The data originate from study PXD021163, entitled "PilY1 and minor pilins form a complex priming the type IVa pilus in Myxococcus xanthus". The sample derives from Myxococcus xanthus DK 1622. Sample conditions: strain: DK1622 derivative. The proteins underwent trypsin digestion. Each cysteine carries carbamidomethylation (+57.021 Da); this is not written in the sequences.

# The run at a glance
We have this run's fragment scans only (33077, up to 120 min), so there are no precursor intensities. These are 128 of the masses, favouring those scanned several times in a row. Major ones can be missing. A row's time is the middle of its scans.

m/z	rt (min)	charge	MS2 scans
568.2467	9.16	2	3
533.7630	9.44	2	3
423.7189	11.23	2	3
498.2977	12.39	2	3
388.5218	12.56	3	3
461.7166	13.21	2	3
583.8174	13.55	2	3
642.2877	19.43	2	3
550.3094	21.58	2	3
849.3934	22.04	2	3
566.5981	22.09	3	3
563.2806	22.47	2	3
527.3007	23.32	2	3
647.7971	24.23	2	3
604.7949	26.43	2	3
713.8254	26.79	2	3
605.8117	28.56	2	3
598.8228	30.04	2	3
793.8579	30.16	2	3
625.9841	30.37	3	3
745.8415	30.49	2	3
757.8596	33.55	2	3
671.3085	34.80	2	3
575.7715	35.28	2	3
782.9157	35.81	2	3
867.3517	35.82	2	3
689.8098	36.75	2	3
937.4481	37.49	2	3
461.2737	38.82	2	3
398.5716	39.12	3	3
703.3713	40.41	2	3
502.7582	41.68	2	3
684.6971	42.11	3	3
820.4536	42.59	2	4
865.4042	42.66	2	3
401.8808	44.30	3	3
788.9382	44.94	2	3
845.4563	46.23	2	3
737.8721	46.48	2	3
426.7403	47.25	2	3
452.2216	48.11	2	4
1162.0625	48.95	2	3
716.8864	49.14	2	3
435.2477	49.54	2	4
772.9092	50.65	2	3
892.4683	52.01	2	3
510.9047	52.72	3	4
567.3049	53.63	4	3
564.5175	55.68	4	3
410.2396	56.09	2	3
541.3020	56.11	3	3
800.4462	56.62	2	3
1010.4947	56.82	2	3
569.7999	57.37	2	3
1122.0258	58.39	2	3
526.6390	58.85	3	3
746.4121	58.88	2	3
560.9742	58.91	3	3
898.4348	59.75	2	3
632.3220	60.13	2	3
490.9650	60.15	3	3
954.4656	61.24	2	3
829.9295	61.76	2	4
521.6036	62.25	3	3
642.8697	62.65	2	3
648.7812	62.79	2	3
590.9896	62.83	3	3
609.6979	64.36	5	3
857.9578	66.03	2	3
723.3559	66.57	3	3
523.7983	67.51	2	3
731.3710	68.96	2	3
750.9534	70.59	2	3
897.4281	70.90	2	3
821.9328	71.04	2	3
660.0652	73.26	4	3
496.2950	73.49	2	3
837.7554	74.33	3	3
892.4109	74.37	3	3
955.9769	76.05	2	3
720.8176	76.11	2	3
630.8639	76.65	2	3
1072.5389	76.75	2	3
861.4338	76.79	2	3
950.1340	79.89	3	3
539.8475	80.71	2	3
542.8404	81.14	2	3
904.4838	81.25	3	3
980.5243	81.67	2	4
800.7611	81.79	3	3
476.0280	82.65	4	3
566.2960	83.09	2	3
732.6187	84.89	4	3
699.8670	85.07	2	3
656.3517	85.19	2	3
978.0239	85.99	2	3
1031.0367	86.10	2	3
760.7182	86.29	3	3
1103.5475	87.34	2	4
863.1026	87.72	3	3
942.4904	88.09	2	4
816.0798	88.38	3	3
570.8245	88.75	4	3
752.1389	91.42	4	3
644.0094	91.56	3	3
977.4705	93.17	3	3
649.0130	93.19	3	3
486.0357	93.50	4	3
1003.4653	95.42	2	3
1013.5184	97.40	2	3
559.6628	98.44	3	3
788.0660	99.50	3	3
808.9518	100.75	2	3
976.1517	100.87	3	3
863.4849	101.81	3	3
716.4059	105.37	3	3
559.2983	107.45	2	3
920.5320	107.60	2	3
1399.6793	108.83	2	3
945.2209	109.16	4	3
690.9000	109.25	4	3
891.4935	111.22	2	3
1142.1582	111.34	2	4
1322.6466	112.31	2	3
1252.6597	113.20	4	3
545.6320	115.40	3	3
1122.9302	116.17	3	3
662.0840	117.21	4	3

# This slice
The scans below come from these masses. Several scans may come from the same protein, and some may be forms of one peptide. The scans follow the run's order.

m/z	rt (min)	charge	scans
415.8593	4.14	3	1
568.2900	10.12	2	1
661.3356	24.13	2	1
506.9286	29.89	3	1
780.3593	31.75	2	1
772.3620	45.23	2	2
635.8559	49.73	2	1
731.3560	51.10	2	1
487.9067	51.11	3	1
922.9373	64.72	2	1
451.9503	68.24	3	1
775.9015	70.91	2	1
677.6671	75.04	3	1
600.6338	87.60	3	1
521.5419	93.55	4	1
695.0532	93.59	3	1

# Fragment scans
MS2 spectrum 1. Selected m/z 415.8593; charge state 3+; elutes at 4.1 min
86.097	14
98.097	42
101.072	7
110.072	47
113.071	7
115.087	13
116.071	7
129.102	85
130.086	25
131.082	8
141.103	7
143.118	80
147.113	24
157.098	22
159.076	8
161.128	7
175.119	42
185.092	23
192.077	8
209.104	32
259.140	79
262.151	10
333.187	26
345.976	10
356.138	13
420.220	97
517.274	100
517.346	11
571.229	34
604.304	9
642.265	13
Putative IDs:
1. AHM[Oxidation]SAGASPSASR | 95%
From: LysM domain protein (MXAN_3001, Q1D813)
Explained peaks: 517.274 y5+, 420.220 y4+, 259.140 y5++, 110.072 imm H, 175.119 y1+, 571.229 b6+, 209.104 b2+, 333.187 y3+, 185.092 int. SP, 157.098 int. SP-CO, 642.265 b7+, 356.138 b3+, 262.151 y2+, 604.304 y6+, 159.076 int. SA, 131.082 int. SA-CO

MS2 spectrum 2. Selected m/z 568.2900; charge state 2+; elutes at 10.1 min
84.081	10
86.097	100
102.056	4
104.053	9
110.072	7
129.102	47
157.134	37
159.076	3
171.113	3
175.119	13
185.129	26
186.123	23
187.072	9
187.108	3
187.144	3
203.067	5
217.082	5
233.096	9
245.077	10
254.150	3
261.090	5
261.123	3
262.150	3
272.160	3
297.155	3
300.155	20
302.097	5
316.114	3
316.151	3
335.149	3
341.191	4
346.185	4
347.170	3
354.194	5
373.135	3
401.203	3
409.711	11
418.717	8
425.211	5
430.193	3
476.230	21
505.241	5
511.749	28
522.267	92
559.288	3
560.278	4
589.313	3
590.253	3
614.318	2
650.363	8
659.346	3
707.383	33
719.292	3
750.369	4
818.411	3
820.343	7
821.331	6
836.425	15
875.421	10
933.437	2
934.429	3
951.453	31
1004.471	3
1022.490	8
Putative IDs:
1. LADEGKPYSR | 99%
From: Cyclohex-1-ene-1-carbonyl-CoA dehydrogenase (acdA, Q1D5Y1)
Explained peaks: 86.097 imm L/I, 522.267 y4+, 157.134 a2+, 707.383 y6+, 951.453 y8+, 511.749 y9++, 185.129 b2+, 186.123 int. GK, 476.230 y8++, 300.155 b3+, 836.425 y7+, 175.119 y1+, 409.711 y7-H2O++, 245.077 int. DE, 84.081 imm K-NH3, 187.072 int. AD, 650.363 y5+, 418.717 y7++, 1022.490 y9+, 217.082 int. DE-CO, 302.097 int. DEG, 505.241 y4-NH3+, 354.194 y6++, 425.211 y3+, 102.056 imm E, 262.150 y2+, 159.076 int. AD-CO, 1004.471 y9-H2O+, 316.114 int. ADE, 373.135 int. ADEG, 934.429 y8-NH3+, 272.160 a3+, 818.411 y7-H2O+, 559.288 precursor-H2O++, 261.123 int. PY, 430.193 int. DEGK, 933.437 y8-H2O+, 614.318 b6+
Apparently also in the isolation window: SDITEEDGNR [z=2] - 203.067 b2+, 316.151 b3+, 346.185 y3+, 590.253 y5+, 719.292 y6+, 820.343 y7+

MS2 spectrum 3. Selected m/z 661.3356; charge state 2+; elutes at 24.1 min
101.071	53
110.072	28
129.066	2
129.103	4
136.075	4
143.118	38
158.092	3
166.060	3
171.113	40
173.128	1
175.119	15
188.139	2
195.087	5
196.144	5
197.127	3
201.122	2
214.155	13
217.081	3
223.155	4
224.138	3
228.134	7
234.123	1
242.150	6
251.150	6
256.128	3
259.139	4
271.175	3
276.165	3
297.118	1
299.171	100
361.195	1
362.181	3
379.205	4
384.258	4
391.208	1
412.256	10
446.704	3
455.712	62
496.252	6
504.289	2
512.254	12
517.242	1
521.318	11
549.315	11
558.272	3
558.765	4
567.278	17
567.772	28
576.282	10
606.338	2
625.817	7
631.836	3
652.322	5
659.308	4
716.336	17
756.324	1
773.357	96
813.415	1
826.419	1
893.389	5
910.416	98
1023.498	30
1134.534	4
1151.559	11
Putative IDs:
1. AVQIHGGYGYTR | 99%
From: Cyclohex-1-ene-1-carbonyl-CoA dehydrogenase (acdA, Q1D5Y1)
Explained peaks: 299.171 b3+, 910.416 y8+, 773.357 y7+, 455.712 y8++, 101.071 imm Q, 171.113 b2+, 143.118 a2+, 1023.498 y9+, 567.772 y10-NH3++, 110.072 imm H, 567.278 y10-H2O++, 716.336 y6+, 175.119 y1+, 214.155 int. QI-CO, 512.254 y9++, 1151.559 y10+, 521.318 a5+, 549.315 b5+, 412.256 b4+, 576.282 y10++, 625.817 y11++, 228.134 int. VQ, 251.150 int. IH, 496.252 y4+, 242.150 int. QI, 195.087 int. HG, 893.389 y8-NH3+, 223.155 int. IH-CO, 1134.534 y10-NH3+, 136.075 imm Y, 659.308 y5+, 379.205 int. QIH, 384.258 a4+, 259.139 y2-NH3+, 276.165 y2+, 446.704 y8-H2O++, 158.092 y1-NH3+, 271.175 a3+, 606.338 b6+, 826.419 b8+, 756.324 y7-NH3+

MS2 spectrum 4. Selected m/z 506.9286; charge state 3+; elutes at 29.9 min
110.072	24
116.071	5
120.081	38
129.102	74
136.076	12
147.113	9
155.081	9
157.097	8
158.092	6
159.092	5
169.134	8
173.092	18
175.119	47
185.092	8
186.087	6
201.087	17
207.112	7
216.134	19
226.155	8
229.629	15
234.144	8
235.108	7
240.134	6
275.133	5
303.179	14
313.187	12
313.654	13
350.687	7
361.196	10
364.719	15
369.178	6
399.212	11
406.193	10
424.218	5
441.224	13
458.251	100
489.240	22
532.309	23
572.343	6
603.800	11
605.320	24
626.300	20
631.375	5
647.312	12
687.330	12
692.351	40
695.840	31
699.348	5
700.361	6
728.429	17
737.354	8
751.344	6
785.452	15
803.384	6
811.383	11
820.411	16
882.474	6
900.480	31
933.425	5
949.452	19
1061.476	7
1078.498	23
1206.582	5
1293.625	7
Putative IDs:
1. KPSKEEQSFPWR | 99%
From: LysM domain protein (MXAN_3001, Q1D813)
Explained peaks: 458.251 y3+, 175.119 y1+, 692.351 y5+, 120.081 imm F, 695.840 y11++, 605.320 y4+, 1078.498 y8+, 949.452 y7+, 216.134 int. SK, 820.411 y6+, 229.629 y3++, 441.224 y3-NH3+, 313.187 b3+, 687.330 y11-NH3++, 647.312 y10++, 603.800 y9++, 361.196 y2+, 157.097 b3++, 226.155 b2+, 185.092 int. PS, 235.108 int. SF, 1061.476 y8-NH3+, 207.112 int. SF-CO, 1293.625 y10+, 803.384 y6-NH3+, 158.092 y1-NH3+, 159.092 imm W, 1206.582 y9+

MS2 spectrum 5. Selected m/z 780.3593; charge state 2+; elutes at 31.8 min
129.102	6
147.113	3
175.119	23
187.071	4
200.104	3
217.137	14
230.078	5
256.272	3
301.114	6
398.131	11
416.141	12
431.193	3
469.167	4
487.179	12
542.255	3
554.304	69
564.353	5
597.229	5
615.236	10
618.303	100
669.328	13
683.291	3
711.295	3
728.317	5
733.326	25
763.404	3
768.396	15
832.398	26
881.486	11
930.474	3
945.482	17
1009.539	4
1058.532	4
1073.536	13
Putative IDs:
1. ADDGGAQLVDPGAM[Oxidation]AR | 98%
From: Protease HtpX homolog (htpX, Q1DEU3)
Explained peaks: 618.303 y6+, 554.304 y6-CH4SO+, 832.398 y8+, 733.326 y7+, 175.119 y1+, 945.482 y9+, 768.396 y8-CH4SO+, 669.328 y7-CH4SO+, 1073.536 y10+, 487.179 b6+, 416.141 b5+, 881.486 y9-CH4SO+, 398.131 b5-H2O+, 615.236 b7+, 301.114 int. DGGA, 230.078 int. DGG, 597.229 b7-H2O+, 728.317 b8+, 187.071 b2+, 1009.539 y10-CH4SO+, 469.167 b6-H2O+, 711.295 b8-NH3+, 200.104 int. AQ

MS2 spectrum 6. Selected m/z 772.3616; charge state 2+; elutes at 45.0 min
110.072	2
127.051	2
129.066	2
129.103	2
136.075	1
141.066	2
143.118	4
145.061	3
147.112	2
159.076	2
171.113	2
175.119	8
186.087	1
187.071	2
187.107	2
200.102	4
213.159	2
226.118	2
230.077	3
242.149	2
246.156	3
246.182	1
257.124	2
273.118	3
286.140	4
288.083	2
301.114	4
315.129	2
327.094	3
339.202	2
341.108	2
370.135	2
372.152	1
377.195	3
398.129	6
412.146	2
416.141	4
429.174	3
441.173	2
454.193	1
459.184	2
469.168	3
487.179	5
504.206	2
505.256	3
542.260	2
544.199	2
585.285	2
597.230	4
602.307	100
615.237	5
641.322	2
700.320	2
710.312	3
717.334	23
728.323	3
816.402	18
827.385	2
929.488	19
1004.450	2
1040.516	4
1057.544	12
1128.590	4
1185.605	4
Compared with scan 5, this peptide measures about 16.00 Da lighter. Recurring here: that scan's b2+, b5+, b6+, b7+, b8+ and y1+. Moved by the same mass: that scan's y6+ to 602.307, y7+ to 717.334, y8+ to 816.402, y9+ to 929.488, y10+ to 1057.544.
Putative IDs:
1. ADDGGAQLVDPGAMAR | 99%
From: Protease HtpX homolog (htpX, Q1DEU3)
Explained peaks: 602.307 y6+, 717.334 y7+, 929.488 y9+, 816.402 y8+, 1057.544 y10+, 175.119 y1+, 398.129 b5-H2O+, 615.237 b7+, 487.179 b6+, 301.114 int. DGGA, 416.141 b5+, 1040.516 y10-NH3+, 1185.605 y12+, 1128.590 y11+, 597.230 b7-H2O+, 200.102 int. AQ, 230.077 int. DGG, 469.168 b6-H2O+, 728.323 b8+, 710.312 b8-H2O+, 246.156 y2+, 377.195 y3+, 505.256 y5+, 341.108 b4-H2O+, 257.124 int. GAQ, 187.071 b2+, 226.118 int. PGA, 585.285 y6-NH3+, 459.184 a6+, 242.149 int. QL, 213.159 int. LV, 827.385 b9+, 129.066 int. GA, 159.076 a2+, 288.083 int. DDG, 186.087 int. GGA

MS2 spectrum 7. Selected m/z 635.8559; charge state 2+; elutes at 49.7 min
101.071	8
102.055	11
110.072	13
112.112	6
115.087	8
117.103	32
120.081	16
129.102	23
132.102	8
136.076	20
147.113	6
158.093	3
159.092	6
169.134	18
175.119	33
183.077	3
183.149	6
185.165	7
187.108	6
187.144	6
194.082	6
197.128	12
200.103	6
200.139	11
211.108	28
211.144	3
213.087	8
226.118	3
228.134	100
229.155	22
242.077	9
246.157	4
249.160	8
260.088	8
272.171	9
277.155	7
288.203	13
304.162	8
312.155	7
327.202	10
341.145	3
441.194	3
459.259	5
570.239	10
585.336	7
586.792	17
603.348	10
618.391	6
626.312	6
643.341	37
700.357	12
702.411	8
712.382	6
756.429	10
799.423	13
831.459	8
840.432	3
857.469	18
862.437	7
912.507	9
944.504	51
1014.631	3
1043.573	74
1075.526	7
Putative IDs:
1. VQVSTLPLEER | 99%
From: Methionine synthase (metH, Q1DAW7)
Explained peaks: 228.134 b2+, 1043.573 y9+, 944.504 y8+, 643.341 y5+, 175.119 y1+, 211.108 b2-NH3+, 857.469 y7+, 102.055 imm E, 200.139 a2+, 756.429 y6+, 327.202 b3+, 101.071 imm Q, 304.162 y2+, 183.149 int. LP-CO, 626.312 y5-NH3+, 187.108 int. VS, 211.144 int. LP, 158.093 y1-NH3+

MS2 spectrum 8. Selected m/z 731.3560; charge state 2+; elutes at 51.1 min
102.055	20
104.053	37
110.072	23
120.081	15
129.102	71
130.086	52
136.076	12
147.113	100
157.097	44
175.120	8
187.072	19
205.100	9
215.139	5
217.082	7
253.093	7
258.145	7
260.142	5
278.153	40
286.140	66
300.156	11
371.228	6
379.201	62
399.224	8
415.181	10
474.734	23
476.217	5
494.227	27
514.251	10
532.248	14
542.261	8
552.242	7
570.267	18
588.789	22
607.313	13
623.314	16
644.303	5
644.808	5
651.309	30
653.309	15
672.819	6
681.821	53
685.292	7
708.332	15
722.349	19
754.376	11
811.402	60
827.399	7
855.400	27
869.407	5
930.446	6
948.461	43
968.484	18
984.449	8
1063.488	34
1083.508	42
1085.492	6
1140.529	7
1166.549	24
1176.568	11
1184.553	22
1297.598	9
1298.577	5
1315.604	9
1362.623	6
Putative IDs:
1. VGELDHGFIDTMK | 99%
From: Cyclohex-1-ene-1-carbonyl-CoA dehydrogenase (acdA, Q1D5Y1)
Explained peaks: 147.113 y1+, 129.102 a2+, 286.140 b3+, 379.201 y3+, 811.402 y7+, 681.821 y12++, 130.086 y1-NH3+, 157.097 b2+, 948.461 y8+, 1083.508 b10+, 278.153 y2+, 104.053 imm M, 1063.488 y9+, 651.309 b6+, 494.227 y4+, 855.400 b8+, 1166.549 b11-H2O+, 110.072 imm H, 474.734 y8++, 1184.553 b11+, 588.789 y10++, 102.055 imm E, 722.349 precursor-H2O++, 187.072 int. GE, 968.484 b9+, 623.314 a6+, 653.309 y11++, 708.332 b7+, 120.081 imm F, 532.248 y9++, 607.313 y5+, 300.156 int. GEL, 1176.568 y10+, 754.376 y6+, 514.251 b5+, 415.181 int. GELD, 1315.604 b12+, 1297.598 b12-H2O+, 542.261 b10++, 399.224 b4+, 253.093 int. DH, 827.399 a8+, 258.145 a3+, 217.082 int. DT, 672.819 y12-H2O++, 930.446 y8-H2O+, 371.228 a4+, 644.808 y11-H2O++ iso1, 260.142 y2-H2O+, 644.303 y11-H2O++, 476.217 y4-H2O+

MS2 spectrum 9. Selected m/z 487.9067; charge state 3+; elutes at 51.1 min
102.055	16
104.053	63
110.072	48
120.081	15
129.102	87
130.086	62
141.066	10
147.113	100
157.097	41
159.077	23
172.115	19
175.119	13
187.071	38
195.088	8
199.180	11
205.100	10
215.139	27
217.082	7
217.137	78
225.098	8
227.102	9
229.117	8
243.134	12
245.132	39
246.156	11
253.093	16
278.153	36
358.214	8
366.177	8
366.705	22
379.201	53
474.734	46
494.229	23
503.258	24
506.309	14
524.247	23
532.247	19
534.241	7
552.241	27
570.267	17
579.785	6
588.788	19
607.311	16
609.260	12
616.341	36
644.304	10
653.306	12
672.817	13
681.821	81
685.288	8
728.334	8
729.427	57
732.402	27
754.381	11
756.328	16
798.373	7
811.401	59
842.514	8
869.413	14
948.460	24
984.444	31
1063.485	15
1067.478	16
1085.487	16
The same neutral mass as scan 8, at another charge and at about the same time. Recurring here: that scan's y7+, y8+, y8++, y9+, y9++, y10++, y11++ and y12++.
Putative IDs:
1. VGELDHGFIDTMK | 99%
From: Cyclohex-1-ene-1-carbonyl-CoA dehydrogenase (acdA, Q1D5Y1)
Explained peaks: 147.113 y1+, 129.102 a2+, 681.821 y12++, 104.053 imm M, 130.086 y1-NH3+, 811.401 y7+, 379.201 y3+, 110.072 imm H, 474.734 y8++, 157.097 b2+, 187.071 int. GE, 278.153 y2+, 215.139 int. EL-CO, 948.460 y8+, 159.077 int. GE-CO, 494.229 y4+, 588.788 y10++, 532.247 y9++, 253.093 int. DH, 607.311 y5+, 102.055 imm E, 120.081 imm F, 1063.485 y9+, 672.817 y12-H2O++, 243.134 int. EL, 653.306 y11++, 754.381 y6+, 644.304 y11-H2O++, 195.088 int. HG, 229.117 int. LD, 225.098 int. DH-CO, 366.177 int. LDH, 217.082 int. DT, 579.785 y10-H2O++

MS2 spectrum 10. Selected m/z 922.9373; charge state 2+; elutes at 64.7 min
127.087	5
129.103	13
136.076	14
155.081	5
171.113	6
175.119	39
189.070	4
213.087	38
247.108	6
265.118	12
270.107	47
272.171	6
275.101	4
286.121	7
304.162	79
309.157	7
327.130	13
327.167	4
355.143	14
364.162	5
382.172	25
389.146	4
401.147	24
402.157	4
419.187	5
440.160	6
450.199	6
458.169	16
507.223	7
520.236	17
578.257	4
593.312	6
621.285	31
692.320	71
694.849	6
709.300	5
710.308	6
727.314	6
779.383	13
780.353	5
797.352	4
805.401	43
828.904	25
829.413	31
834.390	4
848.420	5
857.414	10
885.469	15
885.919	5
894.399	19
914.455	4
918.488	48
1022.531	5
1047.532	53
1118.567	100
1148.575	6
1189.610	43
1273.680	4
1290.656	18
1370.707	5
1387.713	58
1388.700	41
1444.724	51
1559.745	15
Putative IDs:
1. MGPDGPTAAELIATTDER | 99%
From: Ribosomal RNA small subunit methyltransferase H (rsmH, Q1D0S2)
Explained peaks: 1118.567 y10+, 304.162 y2+, 692.320 y6+, 1387.713 y13+, 1047.532 y9+, 1444.724 y14+, 918.488 y8+, 270.107 int. GPD, 1189.610 y11+, 805.401 y7+, 175.119 y1+, 213.087 int. PD, 621.285 y5+, 829.413 y16++ iso1, 828.904 y16++, 401.147 b4+, 1290.656 y12+, 520.236 y4+, 458.169 b5+, 1559.745 y15+, 327.130 int. GPDG, 857.414 y17++, 286.121 b3+, 440.160 b5-H2O+, 727.314 b8+, 155.081 int. GP, 127.087 int. GP-CO, 419.187 y3+, 848.420 y17-H2O++, 709.300 b8-H2O+, 402.157 y3-NH3+, 189.070 b2+, 327.167 int. GPTA

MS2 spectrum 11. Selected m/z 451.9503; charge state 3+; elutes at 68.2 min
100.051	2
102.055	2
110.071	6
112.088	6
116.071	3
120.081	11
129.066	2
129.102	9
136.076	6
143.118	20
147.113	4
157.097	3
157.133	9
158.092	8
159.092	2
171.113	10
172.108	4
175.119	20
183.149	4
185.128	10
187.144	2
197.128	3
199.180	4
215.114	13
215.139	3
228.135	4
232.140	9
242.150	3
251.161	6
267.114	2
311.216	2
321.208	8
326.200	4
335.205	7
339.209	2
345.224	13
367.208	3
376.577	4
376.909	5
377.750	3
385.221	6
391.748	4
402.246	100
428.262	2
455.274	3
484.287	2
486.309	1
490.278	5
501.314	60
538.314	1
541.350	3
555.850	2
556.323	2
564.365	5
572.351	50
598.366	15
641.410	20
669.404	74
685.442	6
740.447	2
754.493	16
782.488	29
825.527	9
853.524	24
Putative IDs:
1. GRITIGALAVGLGR | 99%
From: Cyclohex-1-ene-1-carbonyl-CoA dehydrogenase (acdA, Q1D5Y1)
Explained peaks: 402.246 y4+, 669.404 b7+, 501.314 y5+, 572.351 y6+, 782.488 b8+, 853.524 b9+, 641.410 a7+, 175.119 y1+, 143.118 int. IG-CO, 754.493 a8+, 598.366 b6+, 215.114 y2-NH3+, 345.224 y3+, 185.128 int. AL, 171.113 int. IG, 825.527 a9+, 129.102 int. VG-CO, 157.133 int. AL-CO, 232.140 y2+, 158.092 y1-NH3+, 335.205 b7++, 685.442 y7+, 385.221 y4-NH3+, 251.161 y5++, 112.088 imm R-NH3, 228.135 int. AVG, 391.748 b8++, 326.200 b7-H2O++, 455.274 y10-NH3++, 197.128 int. IT-H2O, 541.350 b5+, 215.139 int. IT, 242.150 int. IGA, 157.097 int. VG, 484.287 y5-NH3+, 187.144 int. IT-CO, 129.066 int. GA, 428.262 b4+

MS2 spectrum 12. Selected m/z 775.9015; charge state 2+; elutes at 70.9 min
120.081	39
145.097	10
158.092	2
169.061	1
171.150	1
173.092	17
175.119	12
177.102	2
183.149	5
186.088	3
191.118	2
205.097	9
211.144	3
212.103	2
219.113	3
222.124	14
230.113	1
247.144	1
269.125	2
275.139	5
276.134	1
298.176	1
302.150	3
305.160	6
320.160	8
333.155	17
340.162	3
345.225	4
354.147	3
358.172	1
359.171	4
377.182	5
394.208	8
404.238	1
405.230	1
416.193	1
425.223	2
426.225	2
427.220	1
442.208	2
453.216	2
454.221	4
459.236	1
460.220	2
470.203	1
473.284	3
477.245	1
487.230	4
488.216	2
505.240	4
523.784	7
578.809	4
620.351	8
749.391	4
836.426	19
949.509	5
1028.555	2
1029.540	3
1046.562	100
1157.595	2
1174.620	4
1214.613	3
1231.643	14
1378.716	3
Putative IDs:
1. TAFGQPISEFQGLR | 99%
From: Cyclohex-1-ene-1-carbonyl-CoA dehydrogenase (acdA, Q1D5Y1)
Explained peaks: 1046.562 y9+, 120.081 imm F, 836.426 y7+, 333.155 int. FGQ, 173.092 b2+, 1231.643 y11+, 175.119 y1+, 145.097 a2+, 205.097 int. FG, 320.160 b3+, 620.351 y5+, 523.784 y9++, 183.149 int. PI-CO, 949.509 y8+, 377.182 b4+, 749.391 y6+, 487.230 b5-H2O+, 345.225 y3+, 1174.620 y10+, 359.171 b4-H2O+, 578.809 y10-H2O++, 505.240 b5+, 1214.613 y11-NH3+, 219.113 int. AF, 186.088 int. GQ, 1029.540 y9-NH3+, 302.150 b3-H2O+, 211.144 int. PI, 1378.716 y12+, 473.284 y4+, 1157.595 y10-NH3+, 191.118 int. AF-CO, 1028.555 y9-H2O+, 158.092 y1-NH3+, 488.216 b5-NH3+, 177.102 int. FG-CO, 276.134 int. FQ, 427.220 int. PISE, 298.176 int. PIS, 477.245 a5+

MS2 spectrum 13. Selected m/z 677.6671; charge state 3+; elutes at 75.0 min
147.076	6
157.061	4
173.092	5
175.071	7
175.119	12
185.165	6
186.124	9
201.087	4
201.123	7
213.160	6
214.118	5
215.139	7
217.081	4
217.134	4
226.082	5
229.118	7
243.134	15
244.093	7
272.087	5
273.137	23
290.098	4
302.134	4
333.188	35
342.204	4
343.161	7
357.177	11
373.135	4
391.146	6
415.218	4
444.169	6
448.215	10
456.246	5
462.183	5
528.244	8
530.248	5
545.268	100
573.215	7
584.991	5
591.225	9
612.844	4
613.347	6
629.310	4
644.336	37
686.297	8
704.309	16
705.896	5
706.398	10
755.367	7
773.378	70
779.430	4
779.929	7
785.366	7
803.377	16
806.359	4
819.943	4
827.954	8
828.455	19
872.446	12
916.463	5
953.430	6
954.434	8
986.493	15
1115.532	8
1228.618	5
Putative IDs:
1. SSDTAELVLENVEVPDSAR | 99%
From: Cyclohex-1-ene-1-carbonyl-CoA dehydrogenase (acdA, Q1D5Y1)
Explained peaks: 545.268 y5+, 773.378 y7+, 644.336 y6+, 333.188 y3+, 273.137 y5++, 704.309 b7+, 803.377 b8+, 986.493 y9+, 243.134 int. EL, 872.446 y8+, 175.119 y1+, 357.177 int. LEN, 448.215 y4+, 591.225 b6+, 186.124 int. NV-CO, 528.244 y5-NH3+, 686.297 b7-H2O+, 1115.532 y10+, 785.366 b8-H2O+, 201.123 int. VE-CO, 755.367 y7-H2O+, 175.071 b2+, 343.161 int. ENV, 244.093 int. EN, 215.139 int. EL-CO, 573.215 b6-H2O+, 229.118 int. VE, 147.076 a2+, 213.160 int. LV, 391.146 b4+, 444.169 b5-H2O+, 185.165 int. LV-CO, 272.087 b3-H2O+, 226.082 int. EN-H2O, 214.118 int. NV, 456.246 int. VLEN, 916.463 b9+, 1228.618 y11+, 462.183 b5+, 173.092 int. TA, 290.098 b3+, 302.134 int. TAE, 217.081 int. DT, 201.087 int. AE, 373.135 b4-H2O+, 157.061 b2-H2O+, 342.204 int. ELV, 415.218 int. TAEL

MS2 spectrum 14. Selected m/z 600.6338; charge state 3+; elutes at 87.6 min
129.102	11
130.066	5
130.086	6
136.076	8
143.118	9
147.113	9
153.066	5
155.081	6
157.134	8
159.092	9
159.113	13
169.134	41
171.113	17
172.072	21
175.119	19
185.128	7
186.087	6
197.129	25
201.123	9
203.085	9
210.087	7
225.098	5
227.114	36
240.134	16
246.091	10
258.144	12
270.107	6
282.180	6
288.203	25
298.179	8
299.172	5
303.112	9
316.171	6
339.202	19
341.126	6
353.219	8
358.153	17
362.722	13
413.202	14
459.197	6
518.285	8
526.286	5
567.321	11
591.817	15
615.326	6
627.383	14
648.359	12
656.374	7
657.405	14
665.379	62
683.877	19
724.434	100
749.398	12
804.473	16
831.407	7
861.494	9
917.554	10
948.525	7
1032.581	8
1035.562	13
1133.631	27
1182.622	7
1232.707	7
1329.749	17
Putative IDs:
1. GGGMMALFSSHPPLELR | 99%
From: Protease HtpX homolog (htpX, Q1DEU3)
Explained peaks: 724.434 y6+, 288.203 y2+, 172.072 b3+, 683.877 y12++, 175.119 y1+, 591.817 y10++, 627.383 y5+, 1035.562 y9+, 362.722 y6++, 648.359 y11++, 749.398 y13++, 246.091 int. GGM, 861.494 y7+, 303.112 b4+, 518.285 y9++, 1182.622 y10+, 948.525 y8+, 316.171 int. MAL, 459.197 int. FSSH
Apparently also in the isolation window: LGLSVPVTDLFGRPTVK [z=3] - 147.113 y1+, 171.113 b2+, 657.405 y6+, 804.473 y7+, 917.554 y8+, 1032.581 y9+, 1133.631 y10+, 1232.707 y11+, 1329.749 y12+

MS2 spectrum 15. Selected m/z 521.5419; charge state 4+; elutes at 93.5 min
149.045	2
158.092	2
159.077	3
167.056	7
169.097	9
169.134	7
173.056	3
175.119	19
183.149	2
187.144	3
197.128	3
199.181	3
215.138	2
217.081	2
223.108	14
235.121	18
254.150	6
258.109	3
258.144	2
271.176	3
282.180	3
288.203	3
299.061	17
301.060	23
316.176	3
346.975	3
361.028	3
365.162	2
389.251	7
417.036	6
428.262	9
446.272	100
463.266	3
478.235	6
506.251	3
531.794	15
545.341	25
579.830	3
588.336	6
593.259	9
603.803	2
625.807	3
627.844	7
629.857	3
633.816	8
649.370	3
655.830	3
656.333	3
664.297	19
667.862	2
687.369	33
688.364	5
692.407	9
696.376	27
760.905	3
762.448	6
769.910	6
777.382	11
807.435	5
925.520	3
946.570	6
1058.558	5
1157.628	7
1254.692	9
Putative IDs:
1. HPVTGRPLGFLTDFVGTLR | 99%
From: LysM domain protein (MXAN_3001, Q1D813)
Explained peaks: 446.272 y4+, 687.369 b13-H2O++, 696.376 b13++, 545.341 y5+, 175.119 y1+, 235.121 b2+, 531.794 b10++, 692.407 y6+, 428.262 y4-H2O+, 389.251 y3+, 169.134 int. PV-CO, 769.910 b14++, 588.336 b11++, 807.435 y7+, 197.128 int. PV, 271.176 y2-NH3+, 187.144 int. LT-CO, 316.176 b3-H2O+, 288.203 y2+, 760.905 b14-H2O++, 649.370 y18+++, 629.857 b12-H2O++, 159.077 int. TG, 579.830 b11-NH3++, 258.144 int. VTG, 158.092 y1-NH3+, 215.138 int. LT, 217.081 int. TD

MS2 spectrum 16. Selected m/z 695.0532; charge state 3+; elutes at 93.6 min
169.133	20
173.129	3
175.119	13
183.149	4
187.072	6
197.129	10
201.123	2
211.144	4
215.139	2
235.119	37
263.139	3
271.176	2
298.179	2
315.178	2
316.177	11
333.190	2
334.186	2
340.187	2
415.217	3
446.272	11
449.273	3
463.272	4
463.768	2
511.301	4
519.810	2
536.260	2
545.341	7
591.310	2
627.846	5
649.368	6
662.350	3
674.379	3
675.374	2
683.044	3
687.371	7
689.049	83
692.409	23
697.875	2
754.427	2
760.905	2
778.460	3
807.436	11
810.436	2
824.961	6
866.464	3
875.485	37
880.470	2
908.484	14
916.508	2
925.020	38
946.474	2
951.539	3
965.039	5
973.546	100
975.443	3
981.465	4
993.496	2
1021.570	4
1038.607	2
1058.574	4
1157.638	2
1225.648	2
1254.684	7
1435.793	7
Same neutral mass as scan 15, at another charge and at about the same time. Recurring here: that scan's b2+, y1+, y4+, y5+, y6+, y7+ and y18+++.
Putative IDs:
1. HPVTGRPLGFLTDFVGTLR | 99%
From: LysM domain protein (MXAN_3001, Q1D813)
Explained peaks: 973.546 y18++, 689.049 precursor-H2O+++, 925.020 y17++, 235.119 b2+, 875.485 y16++, 692.409 y6+, 169.133 int. PV-CO, 908.484 y8+, 175.119 y1+, 446.272 y4+, 316.177 b3-H2O+, 807.436 y7+, 197.129 int. PV, 1435.793 y13+, 545.341 y5+, 687.371 b13-H2O++, 824.961 y15++, 649.368 y18+++, 965.039 y18-NH3++, 183.149 int. PL-CO, 511.301 int. PVTGR, 211.144 int. PL, 1021.570 y9+, 173.129 int. VT-CO, 916.508 y17-NH3++, 271.176 y2-NH3+, 215.139 int. LT, 1225.648 y11+, 201.123 int. VT, 334.186 b3+, 810.436 b15-H2O++, 760.905 b14-H2O++, 315.178 int. TGR

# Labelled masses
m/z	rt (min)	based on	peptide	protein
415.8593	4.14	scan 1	AHM[Oxidation]SAGASPSASR	LysM domain protein (Q1D813)
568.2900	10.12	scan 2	LADEGKPYSR	acdA
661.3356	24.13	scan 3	AVQIHGGYGYTR	acdA
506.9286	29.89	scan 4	KPSKEEQSFPWR	LysM domain protein (Q1D813)
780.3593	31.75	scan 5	ADDGGAQLVDPGAM[Oxidation]AR	htpX
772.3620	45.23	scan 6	ADDGGAQLVDPGAMAR	htpX
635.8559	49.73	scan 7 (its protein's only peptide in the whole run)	VQVSTLPLEER	metH (rests on one peptide)
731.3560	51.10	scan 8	VGELDHGFIDTMK	acdA
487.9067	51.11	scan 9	VGELDHGFIDTMK	acdA
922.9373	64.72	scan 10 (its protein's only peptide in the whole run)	MGPDGPTAAELIATTDER	rsmH (rests on one peptide)
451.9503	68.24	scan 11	GRITIGALAVGLGR	acdA
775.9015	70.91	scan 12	TAFGQPISEFQGLR	acdA
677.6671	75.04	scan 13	SSDTAELVLENVEVPDSAR	acdA
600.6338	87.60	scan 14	GGGMMALFSSHPPLELR	htpX
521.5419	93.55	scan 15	HPVTGRPLGFLTDFVGTLR	LysM domain protein (Q1D813)
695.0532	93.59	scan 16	HPVTGRPLGFLTDFVGTLR	LysM domain protein (Q1D813)

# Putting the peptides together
- Scans 1, 4, 15 and 16: 3 peptides of LysM domain protein (MXAN_3001, Q1D813). These scans cover residues 236-254, 356-367 and 399-411 of its 411 residues.
- Scans 2, 3, 8, 9, 11, 12 and 13: 6 peptides of Cyclohex-1-ene-1-carbonyl-CoA dehydrogenase (acdA, Q1D5Y1). These scans cover residues 206-237, 242-255, 269-282, 305-314 and 334-345 of its 381 residues.
- Scans 5, 6 and 14: 2 peptides of Protease HtpX homolog (htpX, Q1DEU3). These scans cover residues 237-252 and 278-294 of its 305 residues.